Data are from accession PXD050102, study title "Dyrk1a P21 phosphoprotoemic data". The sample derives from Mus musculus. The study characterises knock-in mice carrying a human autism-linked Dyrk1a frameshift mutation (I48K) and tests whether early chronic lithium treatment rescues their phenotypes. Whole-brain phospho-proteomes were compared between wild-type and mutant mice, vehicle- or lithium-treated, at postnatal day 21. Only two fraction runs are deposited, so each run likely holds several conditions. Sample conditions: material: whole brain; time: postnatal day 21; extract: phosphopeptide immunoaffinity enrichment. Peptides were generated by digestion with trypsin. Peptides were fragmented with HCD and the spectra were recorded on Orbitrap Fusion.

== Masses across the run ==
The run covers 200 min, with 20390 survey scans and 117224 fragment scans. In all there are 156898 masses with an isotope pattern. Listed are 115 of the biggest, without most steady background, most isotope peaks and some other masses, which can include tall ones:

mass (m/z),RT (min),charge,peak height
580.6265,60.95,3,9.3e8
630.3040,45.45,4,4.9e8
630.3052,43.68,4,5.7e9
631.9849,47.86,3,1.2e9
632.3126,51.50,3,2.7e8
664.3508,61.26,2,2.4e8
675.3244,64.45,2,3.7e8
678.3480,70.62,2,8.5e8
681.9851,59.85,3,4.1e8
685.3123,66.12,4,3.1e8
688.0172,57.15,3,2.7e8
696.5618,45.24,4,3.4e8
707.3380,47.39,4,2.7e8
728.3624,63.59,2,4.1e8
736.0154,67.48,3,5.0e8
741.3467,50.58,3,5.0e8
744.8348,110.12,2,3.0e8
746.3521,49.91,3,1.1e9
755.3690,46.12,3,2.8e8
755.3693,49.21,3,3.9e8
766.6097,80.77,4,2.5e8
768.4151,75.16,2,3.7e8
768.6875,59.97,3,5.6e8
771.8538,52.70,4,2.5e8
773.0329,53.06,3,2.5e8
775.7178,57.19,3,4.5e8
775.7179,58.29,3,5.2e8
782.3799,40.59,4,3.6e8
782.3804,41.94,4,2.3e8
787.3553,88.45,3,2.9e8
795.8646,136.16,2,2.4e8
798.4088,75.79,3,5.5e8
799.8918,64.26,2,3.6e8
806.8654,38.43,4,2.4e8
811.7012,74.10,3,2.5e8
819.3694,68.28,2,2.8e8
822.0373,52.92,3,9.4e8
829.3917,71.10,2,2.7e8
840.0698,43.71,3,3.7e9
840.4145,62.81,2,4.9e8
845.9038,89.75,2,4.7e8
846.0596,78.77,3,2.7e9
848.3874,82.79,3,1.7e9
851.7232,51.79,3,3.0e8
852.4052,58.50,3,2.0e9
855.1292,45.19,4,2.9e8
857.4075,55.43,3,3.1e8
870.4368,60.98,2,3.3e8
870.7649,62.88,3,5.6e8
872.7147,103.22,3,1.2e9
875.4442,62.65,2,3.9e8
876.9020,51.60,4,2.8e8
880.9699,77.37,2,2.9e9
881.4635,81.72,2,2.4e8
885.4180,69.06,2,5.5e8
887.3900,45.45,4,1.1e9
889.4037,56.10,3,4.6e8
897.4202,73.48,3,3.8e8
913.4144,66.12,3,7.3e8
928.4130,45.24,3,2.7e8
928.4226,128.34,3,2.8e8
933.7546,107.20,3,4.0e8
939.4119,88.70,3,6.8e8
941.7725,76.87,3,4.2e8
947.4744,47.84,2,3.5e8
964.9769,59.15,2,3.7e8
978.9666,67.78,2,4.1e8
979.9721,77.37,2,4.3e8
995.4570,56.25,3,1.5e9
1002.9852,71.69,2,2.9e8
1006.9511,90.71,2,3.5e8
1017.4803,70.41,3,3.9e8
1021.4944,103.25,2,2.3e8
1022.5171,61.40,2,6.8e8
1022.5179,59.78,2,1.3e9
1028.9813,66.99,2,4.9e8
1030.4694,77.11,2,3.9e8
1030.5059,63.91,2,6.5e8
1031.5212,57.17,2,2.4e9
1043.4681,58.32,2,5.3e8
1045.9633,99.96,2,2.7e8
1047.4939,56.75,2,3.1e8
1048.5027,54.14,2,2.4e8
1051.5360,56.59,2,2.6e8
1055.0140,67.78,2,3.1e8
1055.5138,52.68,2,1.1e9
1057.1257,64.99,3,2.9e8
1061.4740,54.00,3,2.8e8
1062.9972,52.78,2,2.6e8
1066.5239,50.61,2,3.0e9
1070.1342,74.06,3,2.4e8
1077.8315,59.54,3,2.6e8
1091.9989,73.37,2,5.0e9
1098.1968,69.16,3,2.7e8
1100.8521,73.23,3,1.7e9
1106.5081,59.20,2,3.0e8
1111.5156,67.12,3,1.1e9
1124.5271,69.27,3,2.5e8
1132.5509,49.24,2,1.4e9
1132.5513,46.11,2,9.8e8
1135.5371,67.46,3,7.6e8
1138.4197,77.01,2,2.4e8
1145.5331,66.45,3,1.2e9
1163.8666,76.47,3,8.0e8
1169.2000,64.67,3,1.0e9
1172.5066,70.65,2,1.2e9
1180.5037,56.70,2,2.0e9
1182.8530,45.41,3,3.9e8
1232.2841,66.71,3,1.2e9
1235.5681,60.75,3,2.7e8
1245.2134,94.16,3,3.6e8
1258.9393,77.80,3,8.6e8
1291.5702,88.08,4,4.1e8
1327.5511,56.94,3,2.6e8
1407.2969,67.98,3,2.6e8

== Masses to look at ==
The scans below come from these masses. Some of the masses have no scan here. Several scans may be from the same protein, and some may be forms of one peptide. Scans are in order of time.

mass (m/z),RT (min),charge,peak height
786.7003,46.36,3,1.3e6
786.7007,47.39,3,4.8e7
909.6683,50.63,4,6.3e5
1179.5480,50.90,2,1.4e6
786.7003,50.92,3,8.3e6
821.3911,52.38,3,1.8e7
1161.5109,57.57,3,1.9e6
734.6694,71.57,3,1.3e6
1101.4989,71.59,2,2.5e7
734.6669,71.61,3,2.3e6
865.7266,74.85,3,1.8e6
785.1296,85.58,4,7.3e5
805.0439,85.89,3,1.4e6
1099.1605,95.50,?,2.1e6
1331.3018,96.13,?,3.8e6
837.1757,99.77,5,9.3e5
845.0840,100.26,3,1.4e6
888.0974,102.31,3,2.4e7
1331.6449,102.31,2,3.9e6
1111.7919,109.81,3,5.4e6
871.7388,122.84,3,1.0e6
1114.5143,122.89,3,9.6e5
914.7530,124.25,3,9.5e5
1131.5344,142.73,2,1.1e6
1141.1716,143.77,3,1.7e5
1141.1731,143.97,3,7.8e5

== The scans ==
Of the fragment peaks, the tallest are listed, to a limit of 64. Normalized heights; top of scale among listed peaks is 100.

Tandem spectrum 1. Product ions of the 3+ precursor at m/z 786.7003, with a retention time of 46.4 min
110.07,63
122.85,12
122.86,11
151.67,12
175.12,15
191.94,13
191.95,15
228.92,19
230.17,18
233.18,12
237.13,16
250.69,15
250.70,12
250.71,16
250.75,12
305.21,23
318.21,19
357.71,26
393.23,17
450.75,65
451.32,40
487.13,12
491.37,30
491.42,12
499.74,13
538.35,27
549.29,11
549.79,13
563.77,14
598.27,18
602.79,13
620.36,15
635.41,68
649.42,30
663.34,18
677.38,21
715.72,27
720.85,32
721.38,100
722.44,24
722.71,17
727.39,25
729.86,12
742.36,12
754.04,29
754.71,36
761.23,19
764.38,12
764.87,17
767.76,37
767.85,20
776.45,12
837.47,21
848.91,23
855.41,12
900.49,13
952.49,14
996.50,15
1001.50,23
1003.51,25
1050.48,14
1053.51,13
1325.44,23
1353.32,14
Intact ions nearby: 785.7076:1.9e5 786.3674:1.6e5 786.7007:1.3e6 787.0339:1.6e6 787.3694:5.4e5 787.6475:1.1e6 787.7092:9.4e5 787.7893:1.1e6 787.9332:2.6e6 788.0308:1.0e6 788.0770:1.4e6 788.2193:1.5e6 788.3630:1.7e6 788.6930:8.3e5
Assignments:
| m/z | ion |
|---|---|
| 451.32 | y1 |
| 538.35 | y2 |
| 635.41 | y3 |
| 318.21 | y3^2 |
| 722.44 | y4 |
| 837.47 | y5 |
| 952.49 | y6 |
| 499.74 | b6^2 |
| 563.77 | b7^2 |
| 357.71 | b4-H3PO4^2 |
| 393.23 | b5-H3PO4^2 |
| 900.49 | b6-H3PO4 |
| 450.75 | b6-H3PO4^2 |
| 598.27 | b8-H3PO4^2 |
| 754.04 | precursor-H3PO4^3 |
| 305.21 | tag ion |
First choice: (tmtpro)-RSPS(ph)ADQS(ph)LDDSPSK(tmtpro) 55%; or (tmtpro)-RS(ph)PSADQS(ph)LDDSPSK(tmtpro) 40%
Too few site-determining ions to place the modification firmly.
From: Isoform 12 of Potassium voltage-gated channel subfamily KQT member 2 (Kcnq2, Q9Z351-12) (or a close relative)

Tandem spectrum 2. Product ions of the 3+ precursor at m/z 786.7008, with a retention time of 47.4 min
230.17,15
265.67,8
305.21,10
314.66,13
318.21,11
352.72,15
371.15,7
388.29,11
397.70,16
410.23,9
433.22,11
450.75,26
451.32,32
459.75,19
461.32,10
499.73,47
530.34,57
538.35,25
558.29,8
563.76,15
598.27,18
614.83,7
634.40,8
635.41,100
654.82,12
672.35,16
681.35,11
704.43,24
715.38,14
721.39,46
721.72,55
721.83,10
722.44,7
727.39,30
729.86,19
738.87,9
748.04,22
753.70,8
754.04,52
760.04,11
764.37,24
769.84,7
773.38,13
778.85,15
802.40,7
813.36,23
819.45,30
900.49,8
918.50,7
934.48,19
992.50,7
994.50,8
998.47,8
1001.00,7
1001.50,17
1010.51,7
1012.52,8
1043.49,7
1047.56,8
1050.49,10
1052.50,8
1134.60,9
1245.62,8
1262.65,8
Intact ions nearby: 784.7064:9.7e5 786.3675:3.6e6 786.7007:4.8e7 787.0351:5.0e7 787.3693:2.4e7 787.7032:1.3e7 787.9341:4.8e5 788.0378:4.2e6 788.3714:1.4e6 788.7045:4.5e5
Assignments:
| m/z | ion |
|---|---|
| 451.32 | y1 |
| 538.35 | y2 |
| 635.41 | y3 |
| 318.21 | y3^2 |
| 802.40 | y4 |
| 461.32 | b1 |
| 314.66 | b2^2 |
| 998.47 | b6 |
| 499.73 | b6^2 |
| 563.76 | b7^2 |
| 778.85 | b11^2 |
| 704.43 | y4-H3PO4 |
| 352.72 | y4-H3PO4^2 |
| 819.45 | y5-H3PO4 |
| 410.23 | y5-H3PO4^2 |
| 934.48 | y6-H3PO4 |
| 1047.56 | y7-H3PO4 |
| 1134.60 | y8-H3PO4 |
| 1262.65 | y9-H3PO4 |
| 530.34 | b2-H3PO4 |
| 265.67 | b2-H3PO4^2 |
| 397.70 | b4-H2O^2 |
| 433.22 | b5-H2O^2 |
| 900.49 | b6-H3PO4 |
| 450.75 | b6-H3PO4^2 |
| 558.29 | b8-H3PO4^2 |
| 598.27 | b8-H2O^2 |
| 614.83 | b9-H3PO4^2 |
| 654.82 | b9-H2O^2 |
| 672.35 | b10-H3PO4^2 |
| 729.86 | b11-H3PO4^2 |
| 769.84 | b11-H2O^2 |
| 813.36 | b12-H3PO4^2 |
| 754.04 | precursor-H3PO4^3 |
| 371.15 | int(PSAD) |
| 305.21 | tag ion |
First choice: (tmtpro)-RS(ph)PSADQSLDDS(ph)PSK(tmtpro) 99%
From: Isoform 12 of Potassium voltage-gated channel subfamily KQT member 2 (Kcnq2, Q9Z351-12) (or a close relative)

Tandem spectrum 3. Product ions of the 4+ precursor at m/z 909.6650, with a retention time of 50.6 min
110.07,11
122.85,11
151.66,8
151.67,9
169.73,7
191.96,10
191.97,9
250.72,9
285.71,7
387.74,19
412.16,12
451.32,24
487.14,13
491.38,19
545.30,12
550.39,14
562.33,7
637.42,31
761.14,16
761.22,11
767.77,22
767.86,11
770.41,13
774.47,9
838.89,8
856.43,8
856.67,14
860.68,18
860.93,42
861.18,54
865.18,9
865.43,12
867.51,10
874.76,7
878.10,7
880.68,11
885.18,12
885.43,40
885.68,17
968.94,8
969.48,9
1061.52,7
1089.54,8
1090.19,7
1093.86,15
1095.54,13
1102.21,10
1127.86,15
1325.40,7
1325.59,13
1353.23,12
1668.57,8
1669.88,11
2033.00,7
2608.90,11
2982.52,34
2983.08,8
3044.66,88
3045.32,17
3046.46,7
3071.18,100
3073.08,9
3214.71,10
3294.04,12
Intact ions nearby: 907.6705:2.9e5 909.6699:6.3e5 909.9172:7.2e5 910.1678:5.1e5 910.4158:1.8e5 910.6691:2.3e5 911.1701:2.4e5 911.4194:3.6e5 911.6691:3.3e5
Assignments:
| m/z | ion |
|---|---|
| 451.32 | y1 |
| 550.39 | y2 |
| 637.42 | y3 |
| 774.47 | y4 |
| 387.74 | y4^2 |
| 545.30 | y7^2 |
| 562.33 | b5^2 |
| 770.41 | b9^2 |
| 885.18 | precursor-H3PO4^4 |
| 110.07 | immonium H |
| 885.43 | precursor-H3PO4^4 iso1 |
| 885.68 | precursor-H3PO4^4 iso2 |
First choice: (tmtpro)-GEAEK(tmtpro)EEGTVGS(ph)GDS(ph)SEEGEEHSVK(tmtpro) 30%; or (tmtpro)-GEAEK(tmtpro)EEGTVGSGDS(ph)S(ph)EEGEEHSVK(tmtpro) 30%; or (tmtpro)-GEAEK(tmtpro)EEGTVGS(ph)GDSS(ph)EEGEEHSVK(tmtpro) 25%
Too few site-determining ions to place the modification firmly.
From: HIRA-interacting protein 3 (Hirip3, Q8BLH7)

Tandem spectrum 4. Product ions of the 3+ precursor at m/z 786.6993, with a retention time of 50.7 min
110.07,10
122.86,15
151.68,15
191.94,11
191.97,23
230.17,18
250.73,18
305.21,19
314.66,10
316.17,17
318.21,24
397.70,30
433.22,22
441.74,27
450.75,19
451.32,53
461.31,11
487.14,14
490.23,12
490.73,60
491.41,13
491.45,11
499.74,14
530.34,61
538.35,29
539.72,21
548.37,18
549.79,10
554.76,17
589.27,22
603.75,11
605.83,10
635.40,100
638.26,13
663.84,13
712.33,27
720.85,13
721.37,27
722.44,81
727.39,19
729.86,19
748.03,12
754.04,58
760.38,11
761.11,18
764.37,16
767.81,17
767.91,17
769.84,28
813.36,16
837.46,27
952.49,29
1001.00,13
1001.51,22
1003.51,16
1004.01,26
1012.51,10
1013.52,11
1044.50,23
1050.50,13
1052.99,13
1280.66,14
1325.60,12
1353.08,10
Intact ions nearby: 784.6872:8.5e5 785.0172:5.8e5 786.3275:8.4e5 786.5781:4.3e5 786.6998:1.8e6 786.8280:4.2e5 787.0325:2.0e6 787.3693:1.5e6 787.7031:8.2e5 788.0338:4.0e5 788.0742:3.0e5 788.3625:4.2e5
The same precursor as scan 2, but 3 min later. A modification may sit on another residue here, which would move the fragments between the two sites. Shared peaks include that scan's b1, b2^2, y1, y2, y3 and y3^2.
Assignments:
| m/z | ion |
|---|---|
| 451.32 | y1 |
| 538.35 | y2 |
| 635.40 | y3 |
| 318.21 | y3^2 |
| 722.44 | y4 |
| 837.46 | y5 |
| 952.49 | y6 |
| 1280.66 | y9 |
| 461.31 | b1 |
| 314.66 | b2^2 |
| 539.72 | b6^2 |
| 603.75 | b7^2 |
| 530.34 | b2-H3PO4 |
| 397.70 | b4-H3PO4^2 |
| 433.22 | b5-H3PO4^2 |
| 490.73 | b6-H3PO4^2 |
| 554.76 | b7-H3PO4^2 |
| 638.26 | b8-H2O^2 |
| 712.33 | b10-H3PO4^2 |
| 769.84 | b11-H3PO4^2 |
| 813.36 | b12-H3PO4^2 |
| 754.04 | precursor-H3PO4^3 |
| 305.21 | tag ion |
First choice: (tmtpro)-RS(ph)PS(ph)ADQSLDDSPSK(tmtpro) 99%
From: Isoform 12 of Potassium voltage-gated channel subfamily KQT member 2 (Kcnq2, Q9Z351-12) (or a close relative)

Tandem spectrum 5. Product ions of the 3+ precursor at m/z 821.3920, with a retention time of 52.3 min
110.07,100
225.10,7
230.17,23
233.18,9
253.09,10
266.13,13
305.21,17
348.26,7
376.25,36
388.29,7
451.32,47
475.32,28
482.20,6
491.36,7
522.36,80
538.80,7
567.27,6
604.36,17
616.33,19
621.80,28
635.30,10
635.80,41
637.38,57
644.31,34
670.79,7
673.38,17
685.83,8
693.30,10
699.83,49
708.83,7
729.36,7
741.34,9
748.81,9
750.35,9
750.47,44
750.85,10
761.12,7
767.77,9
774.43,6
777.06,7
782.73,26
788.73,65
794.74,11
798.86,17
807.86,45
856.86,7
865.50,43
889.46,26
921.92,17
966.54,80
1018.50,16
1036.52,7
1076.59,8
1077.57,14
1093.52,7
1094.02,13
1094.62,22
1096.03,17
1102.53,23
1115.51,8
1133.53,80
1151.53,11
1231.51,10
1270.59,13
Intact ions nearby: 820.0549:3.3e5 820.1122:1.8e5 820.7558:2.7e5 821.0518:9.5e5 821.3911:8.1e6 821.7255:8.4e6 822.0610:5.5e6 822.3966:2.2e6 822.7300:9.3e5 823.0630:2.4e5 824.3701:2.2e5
Assignments:
| m/z | ion |
|---|---|
| 451.32 | y1 |
| 522.36 | y2 |
| 637.38 | y3 |
| 750.47 | y4 |
| 865.50 | y5 |
| 966.54 | y6 |
| 616.33 | y8^2 |
| 376.25 | b1 |
| 475.32 | b2 |
| 604.36 | b3 |
| 1231.51 | b8 |
| 748.81 | b10^2 |
| 856.86 | b12^2 |
| 1076.59 | y7-H2O |
| 1077.57 | y7-NH3 |
| 538.80 | y7-H2O^2 |
| 729.36 | y10-H2O^2 |
| 673.38 | b4-H3PO4 |
| 774.43 | b5-H3PO4 |
| 889.46 | b6-H3PO4 |
| 1018.50 | b7-H3PO4 |
| 1133.53 | b8-H3PO4 |
| 1270.59 | b9-H3PO4 |
| 635.80 | b9-H3PO4^2 |
| 699.83 | b10-H3PO4^2 |
| 750.35 | b11-H3PO4^2 |
| 807.86 | b12-H3PO4^2 |
| 921.92 | b14-H3PO4^2 |
| 348.26 | a1 |
| 788.73 | precursor-H3PO4^3 |
| 225.10 | int(DH-CO) |
| 253.09 | int(DH) |
| 266.13 | int(HQ) |
| 482.20 | int(DHQT) |
| 110.07 | immonium H |
| 305.21 | tag ion |
| 750.85 | b11-H3PO4^2 iso1 |
First choice: (tmtpro)-AVES(ph)TDEDHQTDLDAK(tmtpro) 85%; or (tmtpro)-AVEST(ph)DEDHQTDLDAK(tmtpro) 15%
Too few site-determining ions to place the modification firmly.
From: HIRA-interacting protein 3 (Hirip3, Q8BLH7)

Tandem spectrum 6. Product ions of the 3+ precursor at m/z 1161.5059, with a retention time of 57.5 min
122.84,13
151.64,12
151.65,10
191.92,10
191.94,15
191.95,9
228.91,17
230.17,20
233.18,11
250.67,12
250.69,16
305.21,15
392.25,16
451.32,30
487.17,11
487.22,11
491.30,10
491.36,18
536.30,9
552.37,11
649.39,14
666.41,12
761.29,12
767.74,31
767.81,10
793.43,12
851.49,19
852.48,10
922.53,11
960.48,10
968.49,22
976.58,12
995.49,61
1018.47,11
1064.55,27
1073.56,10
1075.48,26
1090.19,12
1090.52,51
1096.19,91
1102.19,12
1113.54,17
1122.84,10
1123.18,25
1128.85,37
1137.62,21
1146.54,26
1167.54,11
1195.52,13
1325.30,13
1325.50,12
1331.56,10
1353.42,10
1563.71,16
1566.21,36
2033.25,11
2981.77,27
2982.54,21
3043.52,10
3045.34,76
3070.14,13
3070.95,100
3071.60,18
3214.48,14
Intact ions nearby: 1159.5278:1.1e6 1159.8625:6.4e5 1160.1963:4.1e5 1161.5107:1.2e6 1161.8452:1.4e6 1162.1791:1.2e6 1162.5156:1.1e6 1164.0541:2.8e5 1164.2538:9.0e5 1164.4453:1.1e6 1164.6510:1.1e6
Assignments:
| m/z | ion |
|---|---|
| 451.32 | y1 |
| 552.37 | y2 |
| 666.41 | y3 |
| 851.49 | y5 |
| 922.53 | y6 |
| 392.25 | b1 |
| 536.30 | b3 |
| 649.39 | b4 |
| 793.43 | b6 |
| 995.49 | b8 |
| 1167.54 | b10 |
| 968.49 | y15-H3PO4^2 |
| 1195.52 | y19-H3PO4^2 |
| 1128.85 | precursor-H3PO4^3 |
| 305.21 | tag ion |
First choice: (tmtpro)-SGSLGSSN(deam)GDS(ph)DTEREVSDS(ph)QAGQNTK(tmtpro) 90%
From: HIRA-interacting protein 3 (Hirip3, Q8BLH7)

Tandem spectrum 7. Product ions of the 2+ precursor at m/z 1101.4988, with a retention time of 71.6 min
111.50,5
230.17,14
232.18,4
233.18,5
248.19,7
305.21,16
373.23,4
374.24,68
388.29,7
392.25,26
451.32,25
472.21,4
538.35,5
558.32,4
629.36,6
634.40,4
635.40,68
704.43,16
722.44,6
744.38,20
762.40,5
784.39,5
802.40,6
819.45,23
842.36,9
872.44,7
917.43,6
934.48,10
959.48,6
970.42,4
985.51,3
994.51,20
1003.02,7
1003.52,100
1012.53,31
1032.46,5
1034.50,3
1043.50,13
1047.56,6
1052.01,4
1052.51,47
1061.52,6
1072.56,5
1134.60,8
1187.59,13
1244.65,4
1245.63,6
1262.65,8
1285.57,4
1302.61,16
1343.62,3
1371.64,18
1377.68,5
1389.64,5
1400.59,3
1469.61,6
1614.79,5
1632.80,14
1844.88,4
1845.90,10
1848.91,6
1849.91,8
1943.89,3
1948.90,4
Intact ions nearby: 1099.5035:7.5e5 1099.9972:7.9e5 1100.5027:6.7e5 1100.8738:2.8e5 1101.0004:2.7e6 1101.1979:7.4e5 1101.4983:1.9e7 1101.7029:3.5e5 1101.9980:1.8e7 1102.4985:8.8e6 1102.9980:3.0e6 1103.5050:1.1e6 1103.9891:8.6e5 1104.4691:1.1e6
Relative to scan 4, the neutral mass is about 156.09 Da lighter. Shared peaks include scan 4's y1, y2 and y3.
Assignments:
| m/z | ion |
|---|---|
| 451.32 | y1 |
| 538.35 | y2 |
| 635.40 | y3 |
| 802.40 | y4 |
| 917.43 | y5 |
| 1032.46 | y6 |
| 472.21 | b1 |
| 842.36 | b5 |
| 970.42 | b6 |
| 1285.57 | b9 |
| 1400.59 | b10 |
| 704.43 | y4-H3PO4 |
| 784.39 | y4-H2O |
| 819.45 | y5-H3PO4 |
| 934.48 | y6-H3PO4 |
| 1047.56 | y7-H3PO4 |
| 1134.60 | y8-H3PO4 |
| 1262.65 | y9-H3PO4 |
| 1343.62 | y9-NH3 |
| 1377.68 | y10-H3PO4 |
| 1632.80 | y13-H3PO4 |
| 558.32 | b3-H3PO4 |
| 629.36 | b4-H3PO4 |
| 744.38 | b5-H3PO4 |
| 872.44 | b6-H3PO4 |
| 959.48 | b7-H3PO4 |
| 1072.56 | b8-H3PO4 |
| 1187.59 | b9-H3PO4 |
| 1302.61 | b10-H3PO4 |
| 1469.61 | b11-H3PO4 |
| 1052.51 | precursor-H3PO4^2 |
| 305.21 | tag ion |
First choice: (tmtpro)-S(ph)PSADQSLDDS(ph)PSK(tmtpro) 98%
From: Isoform 12 of Potassium voltage-gated channel subfamily KQT member 2 (Kcnq2, Q9Z351-12) (or a close relative)

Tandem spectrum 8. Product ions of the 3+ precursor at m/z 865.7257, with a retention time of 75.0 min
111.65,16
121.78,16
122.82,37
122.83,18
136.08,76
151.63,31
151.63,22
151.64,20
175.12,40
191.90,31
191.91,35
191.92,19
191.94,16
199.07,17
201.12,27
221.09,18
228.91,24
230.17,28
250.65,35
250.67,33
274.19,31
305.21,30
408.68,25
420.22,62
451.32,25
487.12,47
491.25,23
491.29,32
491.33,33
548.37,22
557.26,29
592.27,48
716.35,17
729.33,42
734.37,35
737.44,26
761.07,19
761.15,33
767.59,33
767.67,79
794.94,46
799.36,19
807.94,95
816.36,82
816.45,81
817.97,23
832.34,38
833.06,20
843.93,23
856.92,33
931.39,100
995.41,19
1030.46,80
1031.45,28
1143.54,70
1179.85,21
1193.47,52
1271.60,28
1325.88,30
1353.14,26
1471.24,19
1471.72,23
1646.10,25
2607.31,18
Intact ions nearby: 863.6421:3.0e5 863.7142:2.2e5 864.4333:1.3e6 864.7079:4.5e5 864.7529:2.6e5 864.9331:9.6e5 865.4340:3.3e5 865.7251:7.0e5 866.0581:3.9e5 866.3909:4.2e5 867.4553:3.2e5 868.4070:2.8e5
Assignments:
| m/z | ion |
|---|---|
| 175.12 | y1 |
| 420.22 | y4 |
| 592.27 | y6 |
| 729.33 | y7 |
| 816.36 | y8 |
| 408.68 | y8^2 |
| 931.39 | y9 |
| 1030.46 | y10 |
| 1143.54 | y11 |
| 1271.60 | y12 |
| 1471.72 | y14 |
| 832.34 | b5 |
| 995.41 | b6 |
| 734.37 | b5-H3PO4 |
| 1193.47 | b8-H2O |
| 833.06 | precursor-H3PO4^3 |
| 136.08 | immonium Y |
| 305.21 | tag ion |
First choice: (tmtpro)-TS(ph)SDGYESLQLVDSHGDSSAR 40%; or (tmtpro)-TSS(ph)DGYESLQLVDSHGDSSAR 35%; or (tmtpro)-T(ph)SSDGYESLQLVDSHGDSSAR 20%
Too few site-determining ions to place the modification firmly.
From: Isoform 3 of Auxilin (Dnajc6, Q80TZ3-3)

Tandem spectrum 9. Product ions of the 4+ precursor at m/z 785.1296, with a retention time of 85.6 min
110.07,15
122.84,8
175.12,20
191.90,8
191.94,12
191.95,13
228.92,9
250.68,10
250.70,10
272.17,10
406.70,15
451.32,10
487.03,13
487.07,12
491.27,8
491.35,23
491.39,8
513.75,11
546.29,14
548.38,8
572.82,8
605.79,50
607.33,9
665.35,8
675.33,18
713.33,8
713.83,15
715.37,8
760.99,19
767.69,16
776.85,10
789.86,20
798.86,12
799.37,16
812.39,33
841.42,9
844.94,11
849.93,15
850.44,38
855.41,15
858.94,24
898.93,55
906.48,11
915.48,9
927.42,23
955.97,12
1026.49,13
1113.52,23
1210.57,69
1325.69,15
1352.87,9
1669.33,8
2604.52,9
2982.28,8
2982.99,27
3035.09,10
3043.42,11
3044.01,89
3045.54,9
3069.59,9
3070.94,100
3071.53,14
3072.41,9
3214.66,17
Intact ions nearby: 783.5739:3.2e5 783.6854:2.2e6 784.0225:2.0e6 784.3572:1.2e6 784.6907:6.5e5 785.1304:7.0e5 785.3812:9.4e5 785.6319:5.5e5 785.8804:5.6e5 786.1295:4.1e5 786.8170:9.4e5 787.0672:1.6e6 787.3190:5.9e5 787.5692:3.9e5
Assignments:
| m/z | ion |
|---|---|
| 175.12 | y1 |
| 546.29 | y4 |
| 675.33 | y5 |
| 812.39 | y6 |
| 406.70 | y6^2 |
| 927.42 | y7 |
| 1026.49 | y8 |
| 513.75 | y8^2 |
| 1113.52 | y9 |
| 1210.57 | y10 |
| 605.79 | y10^2 |
| 713.83 | b10^2 |
| 607.33 | b9-H3PO4^2 |
| 715.37 | b11-H3PO4^2 |
| 798.86 | b12-H2O^2 |
| 855.41 | b13-H2O^2 |
| 858.94 | b14-H3PO4^2 |
| 898.93 | b14-H2O^2 |
| 915.48 | b15-H3PO4^2 |
| 110.07 | immonium H |
| 799.37 | b12-H2O^2 iso1 |
First choice: (tmtpro)-PS(ph)EAALRDSDTSISIPSVDHEELER 60%; or (tmtpro)-PSEAALRDS(ph)DTSISIPSVDHEELER 35%
Too few site-determining ions to place the modification firmly.
From: Isoform 12 of Potassium voltage-gated channel subfamily KQT member 2 (Kcnq2, Q9Z351-12) (or a close relative)

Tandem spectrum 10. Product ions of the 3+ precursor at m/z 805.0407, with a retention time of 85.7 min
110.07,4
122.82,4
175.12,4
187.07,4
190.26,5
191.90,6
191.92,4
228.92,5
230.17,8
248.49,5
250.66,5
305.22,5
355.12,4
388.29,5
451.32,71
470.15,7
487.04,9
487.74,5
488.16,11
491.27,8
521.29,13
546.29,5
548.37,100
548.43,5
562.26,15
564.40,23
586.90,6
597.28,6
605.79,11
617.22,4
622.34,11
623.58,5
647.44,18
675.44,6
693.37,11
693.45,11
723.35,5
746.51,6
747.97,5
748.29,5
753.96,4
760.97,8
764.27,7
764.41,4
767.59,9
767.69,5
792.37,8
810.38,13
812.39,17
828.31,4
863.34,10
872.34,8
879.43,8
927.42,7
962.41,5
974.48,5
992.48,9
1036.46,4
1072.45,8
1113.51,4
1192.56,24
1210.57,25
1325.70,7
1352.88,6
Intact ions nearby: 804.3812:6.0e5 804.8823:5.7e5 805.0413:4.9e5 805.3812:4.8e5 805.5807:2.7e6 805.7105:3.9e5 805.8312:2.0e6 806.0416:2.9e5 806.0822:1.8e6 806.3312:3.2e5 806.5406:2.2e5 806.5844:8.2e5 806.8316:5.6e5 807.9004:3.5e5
Assignments:
| m/z | ion |
|---|---|
| 175.12 | y1 |
| 546.29 | y4 |
| 812.39 | y6 |
| 927.42 | y7 |
| 1113.51 | y9 |
| 1210.57 | y10 |
| 605.79 | y10^2 |
| 723.35 | b4 |
| 810.38 | b5 |
| 1192.56 | y10-H2O |
| 792.37 | b5-H2O |
| 992.48 | b7-H3PO4 |
| 1072.45 | b7-H2O |
| 110.07 | immonium H |
| 305.22 | tag ion |
First choice: (tmtpro)-DSDTSIS(ph)IPSVDHEELER 55%; or (tmtpro)-DSDTS(ph)ISIPSVDHEELER 30%; or (tmtpro)-DS(ph)DTSISIPSVDHEELER 10%
Too few site-determining ions to place the modification firmly.
From: Isoform 12 of Potassium voltage-gated channel subfamily KQT member 2 (Kcnq2, Q9Z351-12) (or a close relative)

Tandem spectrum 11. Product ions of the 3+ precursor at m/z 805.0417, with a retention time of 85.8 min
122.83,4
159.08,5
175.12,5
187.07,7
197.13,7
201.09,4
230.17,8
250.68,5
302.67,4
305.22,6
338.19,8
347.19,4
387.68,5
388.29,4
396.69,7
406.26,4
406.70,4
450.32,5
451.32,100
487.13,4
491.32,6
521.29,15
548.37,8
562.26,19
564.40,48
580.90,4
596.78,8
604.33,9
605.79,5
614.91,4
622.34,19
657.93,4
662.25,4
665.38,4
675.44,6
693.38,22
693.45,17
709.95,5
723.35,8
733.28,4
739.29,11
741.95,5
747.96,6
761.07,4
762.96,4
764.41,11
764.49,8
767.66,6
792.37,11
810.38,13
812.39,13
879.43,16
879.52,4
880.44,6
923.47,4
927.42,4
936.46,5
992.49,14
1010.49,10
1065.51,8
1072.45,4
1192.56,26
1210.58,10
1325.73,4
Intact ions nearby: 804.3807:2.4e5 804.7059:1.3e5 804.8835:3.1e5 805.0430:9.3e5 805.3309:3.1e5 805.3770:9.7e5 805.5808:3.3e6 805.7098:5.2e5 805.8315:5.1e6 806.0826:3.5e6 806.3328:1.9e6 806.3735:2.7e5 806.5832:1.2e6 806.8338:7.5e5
Assignments:
| m/z | ion |
|---|---|
| 175.12 | y1 |
| 812.39 | y6 |
| 406.70 | y6^2 |
| 927.42 | y7 |
| 723.35 | b4 |
| 810.38 | b5 |
| 923.47 | b6 |
| 1010.49 | b7 |
| 1192.56 | y10-H3PO4 |
| 596.78 | y10-H3PO4^2 |
| 792.37 | b5-H2O |
| 992.49 | b7-H2O |
| 305.22 | tag ion |
First choice: (tmtpro)-DSDTSISIPS(ph)VDHEELER 70%; or (tmtpro)-DSDTSIS(ph)IPSVDHEELER 20%
Too few site-determining ions to place the modification firmly.
From: Isoform 12 of Potassium voltage-gated channel subfamily KQT member 2 (Kcnq2, Q9Z351-12) (or a close relative)

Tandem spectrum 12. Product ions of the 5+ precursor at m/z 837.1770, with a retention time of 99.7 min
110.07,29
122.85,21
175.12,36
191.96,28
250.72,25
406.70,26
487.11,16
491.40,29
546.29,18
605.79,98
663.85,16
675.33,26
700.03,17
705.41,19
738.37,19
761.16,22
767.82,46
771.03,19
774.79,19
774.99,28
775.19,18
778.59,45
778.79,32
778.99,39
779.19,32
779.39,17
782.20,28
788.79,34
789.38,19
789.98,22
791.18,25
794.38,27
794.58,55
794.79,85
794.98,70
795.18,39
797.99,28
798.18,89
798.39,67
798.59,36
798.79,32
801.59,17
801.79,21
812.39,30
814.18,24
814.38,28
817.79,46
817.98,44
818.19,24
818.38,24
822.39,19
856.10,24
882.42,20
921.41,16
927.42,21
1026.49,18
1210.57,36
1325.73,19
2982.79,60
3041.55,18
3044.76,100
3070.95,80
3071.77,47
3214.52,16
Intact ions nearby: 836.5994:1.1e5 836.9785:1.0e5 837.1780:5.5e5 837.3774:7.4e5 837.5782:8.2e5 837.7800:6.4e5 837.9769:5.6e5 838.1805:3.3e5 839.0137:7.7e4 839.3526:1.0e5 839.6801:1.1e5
Assignments: none made
First choice: no reliable match

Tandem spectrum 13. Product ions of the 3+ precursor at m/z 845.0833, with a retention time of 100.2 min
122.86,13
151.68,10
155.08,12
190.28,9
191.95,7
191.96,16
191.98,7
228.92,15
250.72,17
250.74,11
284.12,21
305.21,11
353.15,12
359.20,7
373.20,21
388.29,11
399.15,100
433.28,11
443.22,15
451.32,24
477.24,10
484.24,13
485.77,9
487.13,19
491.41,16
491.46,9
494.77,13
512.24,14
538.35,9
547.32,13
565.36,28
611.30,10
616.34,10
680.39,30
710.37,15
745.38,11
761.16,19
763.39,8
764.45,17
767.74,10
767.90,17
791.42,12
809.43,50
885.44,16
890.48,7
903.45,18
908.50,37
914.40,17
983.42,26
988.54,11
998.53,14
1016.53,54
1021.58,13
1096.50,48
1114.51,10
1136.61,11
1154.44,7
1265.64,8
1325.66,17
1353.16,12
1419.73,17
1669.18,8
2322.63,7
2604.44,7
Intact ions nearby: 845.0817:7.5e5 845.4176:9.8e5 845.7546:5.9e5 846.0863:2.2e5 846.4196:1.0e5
Assignments:
| m/z | ion |
|---|---|
| 451.32 | y1 |
| 565.36 | y2 |
| 680.39 | y3 |
| 809.43 | y4 |
| 908.50 | y5 |
| 1021.58 | y6 |
| 1136.61 | y7 |
| 1419.73 | y10 |
| 710.37 | y10^2 |
| 433.28 | b1 |
| 547.32 | b2 |
| 914.40 | b5 |
| 1114.51 | b7 |
| 791.42 | y4-H2O |
| 890.48 | y5-H2O |
| 616.34 | b3-H3PO4 |
| 745.38 | b4-H3PO4 |
| 903.45 | b6-H3PO4 |
| 983.42 | b6-H2O |
| 1016.53 | b7-H3PO4 |
| 1096.50 | b7-H2O |
| 155.08 | int(PG) |
| 284.12 | int(PGE) |
| 399.15 | int(PGED) |
| 512.24 | int(PGEDI) |
| 611.30 | int(PGEDIV) |
| 305.21 | tag ion |
First choice: (tmtpro)-QNS(ph)EASLPGEDIVEDNK(tmtpro) 99%
From: a variant or close relative of Isoform 12 of Potassium voltage-gated channel subfamily KQT member 2 (Kcnq2, Q9Z351-12)

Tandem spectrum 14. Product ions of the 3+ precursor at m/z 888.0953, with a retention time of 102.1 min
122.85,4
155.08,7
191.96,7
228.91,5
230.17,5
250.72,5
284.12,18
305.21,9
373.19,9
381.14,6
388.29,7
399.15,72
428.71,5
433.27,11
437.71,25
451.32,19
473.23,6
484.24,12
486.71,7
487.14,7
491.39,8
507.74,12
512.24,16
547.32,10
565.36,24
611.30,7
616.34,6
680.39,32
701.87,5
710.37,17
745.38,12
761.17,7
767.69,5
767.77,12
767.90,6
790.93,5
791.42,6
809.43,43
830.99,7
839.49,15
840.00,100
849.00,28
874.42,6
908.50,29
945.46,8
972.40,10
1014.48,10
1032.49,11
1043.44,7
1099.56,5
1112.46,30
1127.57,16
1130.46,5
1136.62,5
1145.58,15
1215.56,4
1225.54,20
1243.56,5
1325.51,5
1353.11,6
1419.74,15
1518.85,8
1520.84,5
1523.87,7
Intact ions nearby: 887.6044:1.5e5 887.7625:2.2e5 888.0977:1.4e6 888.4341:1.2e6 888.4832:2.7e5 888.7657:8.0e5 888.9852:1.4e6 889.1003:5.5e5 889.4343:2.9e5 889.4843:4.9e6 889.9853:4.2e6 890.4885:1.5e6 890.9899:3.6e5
Assignments:
| m/z | ion |
|---|---|
| 451.32 | y1 |
| 565.36 | y2 |
| 680.39 | y3 |
| 809.43 | y4 |
| 908.50 | y5 |
| 1136.62 | y7 |
| 1419.74 | y10 |
| 710.37 | y10^2 |
| 433.27 | b1 |
| 547.32 | b2 |
| 972.40 | b5 |
| 1043.44 | b6 |
| 1130.46 | b7 |
| 1243.56 | b8 |
| 791.42 | y4-H2O |
| 616.34 | b3-H3PO4 |
| 745.38 | b4-H3PO4 |
| 874.42 | b5-H3PO4 |
| 945.46 | b6-H3PO4 |
| 1032.49 | b7-H3PO4 |
| 1112.46 | b7-H2O |
| 1145.58 | b8-H3PO4 |
| 1225.54 | b8-H2O |
| 1215.56 | a8 |
| 155.08 | int(PG) |
| 284.12 | int(PGE) |
| 399.15 | int(PGED) |
| 512.24 | int(PGEDI) |
| 611.30 | int(PGEDIV) |
| 305.21 | tag ion |
First choice: (tmtpro)-QNS(ph)EEASLPGEDIVEDNK(tmtpro) 99%
From: Isoform 12 of Potassium voltage-gated channel subfamily KQT member 2 (Kcnq2, Q9Z351-12) (or a close relative)

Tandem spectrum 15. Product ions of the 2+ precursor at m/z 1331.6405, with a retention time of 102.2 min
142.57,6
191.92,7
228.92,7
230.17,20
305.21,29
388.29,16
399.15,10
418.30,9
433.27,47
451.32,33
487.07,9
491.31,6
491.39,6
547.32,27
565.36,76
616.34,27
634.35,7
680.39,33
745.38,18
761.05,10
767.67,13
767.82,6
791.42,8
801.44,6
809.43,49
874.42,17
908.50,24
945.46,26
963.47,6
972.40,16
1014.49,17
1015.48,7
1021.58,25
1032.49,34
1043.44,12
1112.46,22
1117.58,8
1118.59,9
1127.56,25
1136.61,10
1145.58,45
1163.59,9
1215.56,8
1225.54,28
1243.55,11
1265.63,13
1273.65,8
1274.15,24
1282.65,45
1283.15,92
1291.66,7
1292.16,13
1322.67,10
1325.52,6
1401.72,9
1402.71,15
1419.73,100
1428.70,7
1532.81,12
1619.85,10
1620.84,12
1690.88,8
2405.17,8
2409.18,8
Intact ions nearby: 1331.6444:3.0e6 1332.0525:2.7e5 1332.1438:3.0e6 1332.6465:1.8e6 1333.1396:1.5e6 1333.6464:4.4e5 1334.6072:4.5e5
The same neutral mass as scan 14, at another charge and at about the same time. Shared peaks include that scan's b8, y1, y2, y3, y4, y5, y7 and y10.
Assignments:
| m/z | ion |
|---|---|
| 451.32 | y1 |
| 565.36 | y2 |
| 680.39 | y3 |
| 809.43 | y4 |
| 908.50 | y5 |
| 1021.58 | y6 |
| 1136.61 | y7 |
| 1322.67 | y9 |
| 1419.73 | y10 |
| 1532.81 | y11 |
| 1619.85 | y12 |
| 1690.88 | y13 |
| 433.27 | b1 |
| 547.32 | b2 |
| 972.40 | b5 |
| 1043.44 | b6 |
| 1243.55 | b8 |
| 791.42 | y4-H2O |
| 1401.72 | y10-H2O |
| 1402.71 | y10-NH3 |
| 616.34 | b3-H3PO4 |
| 745.38 | b4-H3PO4 |
| 874.42 | b5-H3PO4 |
| 945.46 | b6-H3PO4 |
| 1032.49 | b7-H3PO4 |
| 1112.46 | b7-H2O |
| 1145.58 | b8-H3PO4 |
| 1225.54 | b8-H2O |
| 1428.70 | b11-H3PO4 |
| 1215.56 | a8 |
| 1282.65 | precursor-H3PO4^2 |
| 399.15 | int(PGED) |
| 305.21 | tag ion |
| 1283.15 | precursor-H3PO4^2 iso1 |
| 1620.84 | y12 iso1 |
First choice: (tmtpro)-QNS(ph)EEASLPGEDIVEDNK(tmtpro) 99%
From: Isoform 12 of Potassium voltage-gated channel subfamily KQT member 2 (Kcnq2, Q9Z351-12) (or a close relative)

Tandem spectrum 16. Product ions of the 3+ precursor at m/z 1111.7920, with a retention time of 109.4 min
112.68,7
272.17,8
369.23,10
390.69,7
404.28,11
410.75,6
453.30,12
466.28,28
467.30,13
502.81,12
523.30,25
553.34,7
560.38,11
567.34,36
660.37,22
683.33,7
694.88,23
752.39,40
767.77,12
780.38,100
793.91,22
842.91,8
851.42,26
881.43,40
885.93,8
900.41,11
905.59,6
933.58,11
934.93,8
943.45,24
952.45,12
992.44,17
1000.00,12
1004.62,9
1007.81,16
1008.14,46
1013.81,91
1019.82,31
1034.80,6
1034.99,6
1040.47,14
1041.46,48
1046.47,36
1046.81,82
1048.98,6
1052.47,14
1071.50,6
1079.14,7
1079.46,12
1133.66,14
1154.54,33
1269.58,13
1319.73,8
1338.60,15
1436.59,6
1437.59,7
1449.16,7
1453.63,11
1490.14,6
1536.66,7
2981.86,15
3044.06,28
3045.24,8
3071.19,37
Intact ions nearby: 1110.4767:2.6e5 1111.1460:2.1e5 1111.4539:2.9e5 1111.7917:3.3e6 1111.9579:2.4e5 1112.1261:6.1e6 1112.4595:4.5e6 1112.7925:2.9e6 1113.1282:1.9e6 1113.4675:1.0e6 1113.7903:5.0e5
Assignments:
| m/z | ion |
|---|---|
| 272.17 | y2 |
| 369.23 | y3 |
| 466.28 | y4 |
| 523.30 | y5 |
| 683.33 | y6 |
| 780.38 | y7 |
| 390.69 | y7^2 |
| 881.43 | y8 |
| 1041.46 | y9 |
| 1154.54 | y10 |
| 1269.58 | y11 |
| 404.28 | b1 |
| 560.38 | b2 |
| 410.75 | b4^2 |
| 933.58 | b5 |
| 467.30 | b5^2 |
| 1004.62 | b6 |
| 502.81 | b6^2 |
| 1133.66 | b7 |
| 567.34 | b7^2 |
| 1319.73 | b9 |
| 660.37 | b9^2 |
| 1338.60 | y12-H3PO4 |
| 1453.63 | y13-H3PO4 |
| 694.88 | b10-H3PO4^2 |
| 752.39 | b11-H3PO4^2 |
| 900.41 | b13-H3PO4^2 |
| 905.59 | a5 |
| 1079.14 | precursor-H3PO4^3 |
First choice: (tmtpro)-VRPYIAEGES(ph)DT(ph)DS(ph)DLC(cam)TPC(cam)GPPPR 99%
From: Isoform 12 of Potassium voltage-gated channel subfamily KQT member 2 (Kcnq2, Q9Z351-12) (or a close relative)

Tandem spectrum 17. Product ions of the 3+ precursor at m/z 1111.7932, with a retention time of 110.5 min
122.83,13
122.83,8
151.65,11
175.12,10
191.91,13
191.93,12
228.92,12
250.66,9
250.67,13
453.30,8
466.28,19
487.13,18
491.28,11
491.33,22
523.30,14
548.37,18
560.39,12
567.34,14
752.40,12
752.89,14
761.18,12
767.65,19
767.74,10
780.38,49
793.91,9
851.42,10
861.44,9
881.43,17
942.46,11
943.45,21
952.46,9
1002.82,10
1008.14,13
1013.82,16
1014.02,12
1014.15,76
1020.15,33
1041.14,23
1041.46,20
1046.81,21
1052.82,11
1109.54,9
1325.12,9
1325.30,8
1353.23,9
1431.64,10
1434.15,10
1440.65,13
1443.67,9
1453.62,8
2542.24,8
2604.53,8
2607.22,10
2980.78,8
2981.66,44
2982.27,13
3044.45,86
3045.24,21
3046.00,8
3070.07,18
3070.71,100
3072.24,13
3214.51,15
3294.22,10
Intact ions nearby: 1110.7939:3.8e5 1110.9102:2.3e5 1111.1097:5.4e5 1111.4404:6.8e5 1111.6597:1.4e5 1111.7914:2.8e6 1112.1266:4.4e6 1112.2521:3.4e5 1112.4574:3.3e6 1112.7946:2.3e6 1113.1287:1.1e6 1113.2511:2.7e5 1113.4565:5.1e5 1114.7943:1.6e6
Same precursor as scan 16. Shared peaks include that scan's b2, b7^2, y4, y5, y7, y8 and y9.
Assignments:
| m/z | ion |
|---|---|
| 175.12 | y1 |
| 466.28 | y4 |
| 523.30 | y5 |
| 780.38 | y7 |
| 881.43 | y8 |
| 1041.46 | y9 |
| 560.39 | b2 |
| 567.34 | b7^2 |
| 1453.62 | y13-H3PO4 |
| 752.40 | b11-H3PO4^2 |
First choice: (tmtpro)-VRPYIAEGES(ph)DT(ph)DS(ph)DLC(cam)TPC(cam)GPPPR 85%
From: Isoform 12 of Potassium voltage-gated channel subfamily KQT member 2 (Kcnq2, Q9Z351-12) (or a close relative)

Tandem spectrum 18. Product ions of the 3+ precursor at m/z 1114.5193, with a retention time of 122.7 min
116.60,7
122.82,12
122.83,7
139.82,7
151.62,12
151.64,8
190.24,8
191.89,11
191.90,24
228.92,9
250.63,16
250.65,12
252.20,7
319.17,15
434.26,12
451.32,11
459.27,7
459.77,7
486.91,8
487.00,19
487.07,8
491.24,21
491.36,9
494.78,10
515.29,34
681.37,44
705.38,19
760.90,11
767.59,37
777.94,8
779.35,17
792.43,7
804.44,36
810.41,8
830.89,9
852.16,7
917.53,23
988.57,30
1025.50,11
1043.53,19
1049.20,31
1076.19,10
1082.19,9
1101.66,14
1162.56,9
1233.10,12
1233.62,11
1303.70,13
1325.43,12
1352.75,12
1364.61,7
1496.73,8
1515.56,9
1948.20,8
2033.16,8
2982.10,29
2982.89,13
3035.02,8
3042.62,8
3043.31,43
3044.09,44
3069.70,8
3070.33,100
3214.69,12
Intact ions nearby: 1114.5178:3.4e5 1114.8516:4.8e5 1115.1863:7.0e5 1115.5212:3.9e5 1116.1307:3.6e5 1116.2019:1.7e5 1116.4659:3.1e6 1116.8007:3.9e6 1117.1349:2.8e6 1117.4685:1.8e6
Assignments:
| m/z | ion |
|---|---|
| 319.17 | y3 |
| 515.29 | y5 |
| 779.35 | y7 |
| 434.26 | b1 |
| 705.38 | b4 |
| 804.44 | b5 |
| 917.53 | b6 |
| 988.57 | b7 |
| 1101.66 | b8 |
| 1303.70 | b10 |
| 681.37 | y7-H3PO4 |
| 810.41 | y8-H3PO4 |
| 1025.50 | y10-H3PO4 |
| 1162.56 | y11-H3PO4 |
| 830.89 | y17-H3PO4^2 |
| 1233.10 | b22-H3PO4^2 |
First choice: (tmtpro)-EVGDVIALSDIS(ph)PSGAADHSQEPS(ph)PVGSR 95%
From: Protein Aster-A (Gramd1a, Q8VEF1)

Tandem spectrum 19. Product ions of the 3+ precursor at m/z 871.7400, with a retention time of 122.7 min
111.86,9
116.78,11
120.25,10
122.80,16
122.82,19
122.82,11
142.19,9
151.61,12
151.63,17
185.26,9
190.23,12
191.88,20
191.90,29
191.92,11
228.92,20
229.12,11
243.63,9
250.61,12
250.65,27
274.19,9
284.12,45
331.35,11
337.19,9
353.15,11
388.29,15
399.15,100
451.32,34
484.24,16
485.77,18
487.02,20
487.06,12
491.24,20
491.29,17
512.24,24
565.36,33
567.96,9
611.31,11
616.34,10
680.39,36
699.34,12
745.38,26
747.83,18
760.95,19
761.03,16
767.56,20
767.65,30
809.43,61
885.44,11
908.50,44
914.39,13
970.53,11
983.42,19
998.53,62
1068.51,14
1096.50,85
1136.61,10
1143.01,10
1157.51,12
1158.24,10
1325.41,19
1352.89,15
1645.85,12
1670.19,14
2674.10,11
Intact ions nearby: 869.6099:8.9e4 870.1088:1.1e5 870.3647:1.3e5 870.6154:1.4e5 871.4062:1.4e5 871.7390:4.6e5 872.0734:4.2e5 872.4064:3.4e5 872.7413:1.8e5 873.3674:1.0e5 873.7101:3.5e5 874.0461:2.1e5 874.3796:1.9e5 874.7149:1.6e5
Compared with scan 13, the neutral mass is about 79.97 Da heavier. Shared peaks include scan 13's b5, y1, y2, y3, y4, y5 and y7.
Assignments:
| m/z | ion |
|---|---|
| 451.32 | y1 |
| 565.36 | y2 |
| 680.39 | y3 |
| 809.43 | y4 |
| 908.50 | y5 |
| 1136.61 | y7 |
| 914.39 | b5 |
| 616.34 | b3-H3PO4 |
| 745.38 | b4-H3PO4 |
| 983.42 | b6-H3PO4 |
| 1096.50 | b7-H3PO4 |
| 284.12 | int(PGE) |
| 399.15 | int(PGED) |
| 512.24 | int(PGEDI) |
| 611.31 | int(PGEDIV) |
First choice: (tmtpro)-QNS(ph)EAS(ph)LPGEDIVEDNK(tmtpro) 99%
From: a variant or close relative of Isoform 12 of Potassium voltage-gated channel subfamily KQT member 2 (Kcnq2, Q9Z351-12)

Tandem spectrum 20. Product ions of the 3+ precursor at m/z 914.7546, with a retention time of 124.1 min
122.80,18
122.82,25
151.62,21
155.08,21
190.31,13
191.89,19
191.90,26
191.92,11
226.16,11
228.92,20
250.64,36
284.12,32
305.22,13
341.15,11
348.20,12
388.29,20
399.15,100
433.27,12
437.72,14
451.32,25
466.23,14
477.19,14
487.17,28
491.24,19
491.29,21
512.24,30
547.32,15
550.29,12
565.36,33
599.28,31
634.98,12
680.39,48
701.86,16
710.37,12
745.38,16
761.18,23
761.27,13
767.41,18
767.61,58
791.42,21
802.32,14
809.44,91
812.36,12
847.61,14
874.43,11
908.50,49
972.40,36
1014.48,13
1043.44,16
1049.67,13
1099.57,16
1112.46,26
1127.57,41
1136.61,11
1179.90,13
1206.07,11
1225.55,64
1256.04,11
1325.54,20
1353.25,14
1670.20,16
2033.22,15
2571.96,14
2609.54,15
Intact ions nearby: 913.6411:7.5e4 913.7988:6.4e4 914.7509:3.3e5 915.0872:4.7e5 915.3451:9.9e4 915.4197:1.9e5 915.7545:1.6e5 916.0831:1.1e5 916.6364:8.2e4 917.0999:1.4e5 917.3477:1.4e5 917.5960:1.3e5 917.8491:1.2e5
Compared with scan 15, this peptide measures about 79.98 Da heavier. Recurring here: that scan's b5, b6, y1, y2, y3, y4, y5 and y7.
Assignments:
| m/z | ion |
|---|---|
| 451.32 | y1 |
| 565.36 | y2 |
| 680.39 | y3 |
| 809.44 | y4 |
| 908.50 | y5 |
| 1136.61 | y7 |
| 710.37 | y10^2 |
| 433.27 | b1 |
| 547.32 | b2 |
| 972.40 | b5 |
| 1043.44 | b6 |
| 791.42 | y4-H2O |
| 701.86 | y10-NH3^2 |
| 745.38 | b4-H3PO4 |
| 874.43 | b5-H3PO4 |
| 1112.46 | b7-H3PO4 |
| 1225.55 | b8-H3PO4 |
| 284.12 | int(PGE) |
| 399.15 | int(PGED) |
| 512.24 | int(PGEDI) |
| 305.22 | tag ion |
First choice: (tmtpro)-QNS(ph)EEAS(ph)LPGEDIVEDNK(tmtpro) 99%
From: Isoform 12 of Potassium voltage-gated channel subfamily KQT member 2 (Kcnq2, Q9Z351-12) (or a close relative)

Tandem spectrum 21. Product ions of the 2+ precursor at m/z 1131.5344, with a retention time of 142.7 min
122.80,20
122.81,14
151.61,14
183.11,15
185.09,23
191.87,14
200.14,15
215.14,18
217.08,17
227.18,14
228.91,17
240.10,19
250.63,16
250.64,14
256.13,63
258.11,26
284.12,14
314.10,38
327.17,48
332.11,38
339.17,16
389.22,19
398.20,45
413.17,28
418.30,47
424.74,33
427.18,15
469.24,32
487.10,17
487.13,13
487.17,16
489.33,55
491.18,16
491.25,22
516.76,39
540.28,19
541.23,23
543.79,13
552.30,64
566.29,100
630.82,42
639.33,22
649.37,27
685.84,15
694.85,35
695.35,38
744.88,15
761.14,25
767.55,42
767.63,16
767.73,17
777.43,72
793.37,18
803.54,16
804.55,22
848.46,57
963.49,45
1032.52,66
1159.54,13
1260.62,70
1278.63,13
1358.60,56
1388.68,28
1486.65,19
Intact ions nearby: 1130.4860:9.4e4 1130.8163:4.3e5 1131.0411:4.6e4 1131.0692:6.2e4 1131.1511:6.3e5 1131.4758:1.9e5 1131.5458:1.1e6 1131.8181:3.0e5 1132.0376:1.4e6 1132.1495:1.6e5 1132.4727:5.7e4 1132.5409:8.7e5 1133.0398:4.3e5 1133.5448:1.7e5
Assignments:
| m/z | ion |
|---|---|
| 418.30 | b1 |
| 489.33 | b2 |
| 649.37 | b3 |
| 777.43 | b4 |
| 848.46 | b5 |
| 963.49 | b6 |
| 1358.60 | b9 |
| 1486.65 | b10 |
| 215.14 | y2-H2O |
| 1032.52 | b7-H3PO4 |
| 1260.62 | b9-H3PO4 |
| 1388.68 | b10-H3PO4 |
| 314.10 | int(DDT-H2O) |
| 332.11 | int(DDT) |
First choice: (tmtpro)-LAC(cam)QADS(ph)VEQVDDTILT 99%
From: Stalled ribosome sensor GCN1 (Gcn1, E9PVA8)

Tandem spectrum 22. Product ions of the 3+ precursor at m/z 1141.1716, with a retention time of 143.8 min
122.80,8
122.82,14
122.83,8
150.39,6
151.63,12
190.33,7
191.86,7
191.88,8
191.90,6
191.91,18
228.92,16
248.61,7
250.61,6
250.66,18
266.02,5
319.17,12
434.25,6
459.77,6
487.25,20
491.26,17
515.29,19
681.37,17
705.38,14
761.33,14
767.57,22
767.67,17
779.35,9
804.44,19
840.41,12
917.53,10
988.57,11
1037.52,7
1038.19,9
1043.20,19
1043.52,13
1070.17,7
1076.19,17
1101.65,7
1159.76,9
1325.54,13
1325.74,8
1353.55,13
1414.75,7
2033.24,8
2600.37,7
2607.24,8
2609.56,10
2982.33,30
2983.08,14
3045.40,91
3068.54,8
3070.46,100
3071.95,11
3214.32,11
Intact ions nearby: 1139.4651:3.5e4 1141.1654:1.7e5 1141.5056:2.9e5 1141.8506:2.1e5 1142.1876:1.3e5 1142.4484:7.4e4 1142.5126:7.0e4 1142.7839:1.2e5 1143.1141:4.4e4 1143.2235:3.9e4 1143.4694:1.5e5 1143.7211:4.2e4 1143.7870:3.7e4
Assignments:
| m/z | ion |
|---|---|
| 319.17 | y3 |
| 515.29 | y5 |
| 779.35 | y7 |
| 434.25 | b1 |
| 705.38 | b4 |
| 804.44 | b5 |
| 917.53 | b6 |
| 988.57 | b7 |
| 1101.65 | b8 |
| 681.37 | y7-H3PO4 |
| 761.33 | y7-H2O |
First choice: (tmtpro)-EVGDVIALS(ph)DIS(ph)PSGAADHSQEPS(ph)PVGSR 25%; or (tmtpro)-EVGDVIALSDIS(ph)PSGAADHS(ph)QEPS(ph)PVGSR 20%; or (tmtpro)-EVGDVIALSDIS(ph)PS(ph)GAADHSQEPS(ph)PVGSR 15%; or (tmtpro)-EVGDVIALS(ph)DISPSGAADHS(ph)QEPS(ph)PVGSR 10%
Too few site-determining ions to place the modification firmly.
From: Protein Aster-A (Gramd1a, Q8VEF1), if the peptide is right

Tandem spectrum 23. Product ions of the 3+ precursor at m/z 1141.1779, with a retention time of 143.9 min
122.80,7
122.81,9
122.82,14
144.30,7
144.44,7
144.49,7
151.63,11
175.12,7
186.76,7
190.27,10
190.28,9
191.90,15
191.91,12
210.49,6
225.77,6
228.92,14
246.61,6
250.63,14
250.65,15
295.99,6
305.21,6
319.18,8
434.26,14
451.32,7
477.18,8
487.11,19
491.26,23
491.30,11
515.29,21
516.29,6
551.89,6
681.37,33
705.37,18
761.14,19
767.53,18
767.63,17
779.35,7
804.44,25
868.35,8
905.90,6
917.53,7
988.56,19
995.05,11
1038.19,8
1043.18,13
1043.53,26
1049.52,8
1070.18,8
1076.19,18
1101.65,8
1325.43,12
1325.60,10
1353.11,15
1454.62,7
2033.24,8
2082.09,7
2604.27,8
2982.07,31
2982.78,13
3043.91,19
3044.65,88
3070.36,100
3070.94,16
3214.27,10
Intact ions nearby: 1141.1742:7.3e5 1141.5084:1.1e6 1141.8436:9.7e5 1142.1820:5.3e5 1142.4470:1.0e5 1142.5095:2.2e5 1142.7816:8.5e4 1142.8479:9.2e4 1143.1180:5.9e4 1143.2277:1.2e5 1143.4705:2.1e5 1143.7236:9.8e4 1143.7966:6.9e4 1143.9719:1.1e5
Assignments:
| m/z | ion |
|---|---|
| 175.12 | y1 |
| 319.18 | y3 |
| 515.29 | y5 |
| 779.35 | y7 |
| 434.26 | b1 |
| 705.37 | b4 |
| 804.44 | b5 |
| 917.53 | b6 |
| 988.56 | b7 |
| 1101.65 | b8 |
| 681.37 | y7-H3PO4 |
| 305.21 | tag ion |
First choice: (tmtpro)-EVGDVIALSDIS(ph)PSGAADHS(ph)QEPS(ph)PVGSR 25%; or (tmtpro)-EVGDVIALS(ph)DIS(ph)PSGAADHSQEPS(ph)PVGSR 20%; or (tmtpro)-EVGDVIALS(ph)DISPSGAADHS(ph)QEPS(ph)PVGSR 15%; or (tmtpro)-EVGDVIALSDIS(ph)PS(ph)GAADHSQEPS(ph)PVGSR 15%
Too few site-determining ions to place the modification firmly.
From: Protein Aster-A (Gramd1a, Q8VEF1), if the peptide is right

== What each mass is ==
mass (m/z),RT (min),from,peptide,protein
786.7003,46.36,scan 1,(tmtpro)-RSPS(ph)ADQS(ph)LDDSPSK(tmtpro) (site uncertain),Kcnq2 (or a close relative)
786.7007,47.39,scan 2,(tmtpro)-RS(ph)PSADQSLDDS(ph)PSK(tmtpro),Kcnq2 (or a close relative)
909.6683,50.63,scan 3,(tmtpro)-GEAEK(tmtpro)EEGTVGS(ph)GDS(ph)SEEGEEHSVK(tmtpro) (site uncertain),Hirip3
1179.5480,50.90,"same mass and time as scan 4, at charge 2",(tmtpro)-RS(ph)PS(ph)ADQSLDDSPSK(tmtpro),Kcnq2 (or a close relative)
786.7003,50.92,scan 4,(tmtpro)-RS(ph)PS(ph)ADQSLDDSPSK(tmtpro),Kcnq2 (or a close relative)
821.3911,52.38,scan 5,(tmtpro)-AVES(ph)TDEDHQTDLDAK(tmtpro) (site uncertain),Hirip3
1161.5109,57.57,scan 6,(tmtpro)-SGSLGSSN(deam)GDS(ph)DTEREVSDS(ph)QAGQNTK(tmtpro),Hirip3
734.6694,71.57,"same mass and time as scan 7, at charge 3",(tmtpro)-S(ph)PSADQSLDDS(ph)PSK(tmtpro),Kcnq2 (or a close relative)
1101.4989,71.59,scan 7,(tmtpro)-S(ph)PSADQSLDDS(ph)PSK(tmtpro),Kcnq2 (or a close relative)
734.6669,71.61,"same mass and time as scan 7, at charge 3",(tmtpro)-S(ph)PSADQSLDDS(ph)PSK(tmtpro),Kcnq2 (or a close relative)
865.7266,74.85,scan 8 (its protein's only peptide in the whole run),(tmtpro)-TS(ph)SDGYESLQLVDSHGDSSAR (site uncertain),Dnajc6 (rests on one peptide)
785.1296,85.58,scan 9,(tmtpro)-PS(ph)EAALRDSDTSISIPSVDHEELER (site uncertain),Kcnq2 (or a close relative)
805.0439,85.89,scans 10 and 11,(tmtpro)-DSDTSISIPS(ph)VDHEELER (site uncertain),Kcnq2 (or a close relative)
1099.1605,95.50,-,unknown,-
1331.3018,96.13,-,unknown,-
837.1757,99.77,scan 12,unknown,-
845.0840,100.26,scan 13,(tmtpro)-QNS(ph)EASLPGEDIVEDNK(tmtpro),a variant or close relative of Kcnq2
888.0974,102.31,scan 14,(tmtpro)-QNS(ph)EEASLPGEDIVEDNK(tmtpro),Kcnq2 (or a close relative)
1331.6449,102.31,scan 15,(tmtpro)-QNS(ph)EEASLPGEDIVEDNK(tmtpro),Kcnq2 (or a close relative)
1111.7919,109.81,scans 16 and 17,(tmtpro)-VRPYIAEGES(ph)DT(ph)DS(ph)DLC(cam)TPC(cam)GPPPR,Kcnq2 (or a close relative)
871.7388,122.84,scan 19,(tmtpro)-QNS(ph)EAS(ph)LPGEDIVEDNK(tmtpro),a variant or close relative of Kcnq2
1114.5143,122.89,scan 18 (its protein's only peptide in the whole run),(tmtpro)-EVGDVIALSDIS(ph)PSGAADHSQEPS(ph)PVGSR,Gramd1a (rests on one peptide)
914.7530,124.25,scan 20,(tmtpro)-QNS(ph)EEAS(ph)LPGEDIVEDNK(tmtpro),Kcnq2 (or a close relative)
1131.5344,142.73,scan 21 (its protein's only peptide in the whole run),(tmtpro)-LAC(cam)QADS(ph)VEQVDDTILT,Gcn1 (rests on one peptide)
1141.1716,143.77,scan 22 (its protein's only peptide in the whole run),(tmtpro)-EVGDVIALS(ph)DIS(ph)PSGAADHSQEPS(ph)PVGSR (only a guess),"Gramd1a, if the peptide is right (rests on one peptide)"
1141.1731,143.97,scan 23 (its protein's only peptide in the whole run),(tmtpro)-EVGDVIALSDIS(ph)PSGAADHS(ph)QEPS(ph)PVGSR (only a guess),"Gramd1a, if the peptide is right (rests on one peptide)"

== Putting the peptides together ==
- Scans 1, 2, 4, 7, 9, 10, 11, 13, 14, 15, 16, 17, 19 and 20: 7 peptides of Isoform 12 of Potassium voltage-gated channel subfamily KQT member 2 (Kcnq2, Q9Z351-12) or of its close relatives.
- Scans 3, 5 and 6: 3 peptides of HIRA-interacting protein 3 (Hirip3, Q8BLH7). These scans cover residues 131-146, 317-341 and 379-405 of its 601 residues.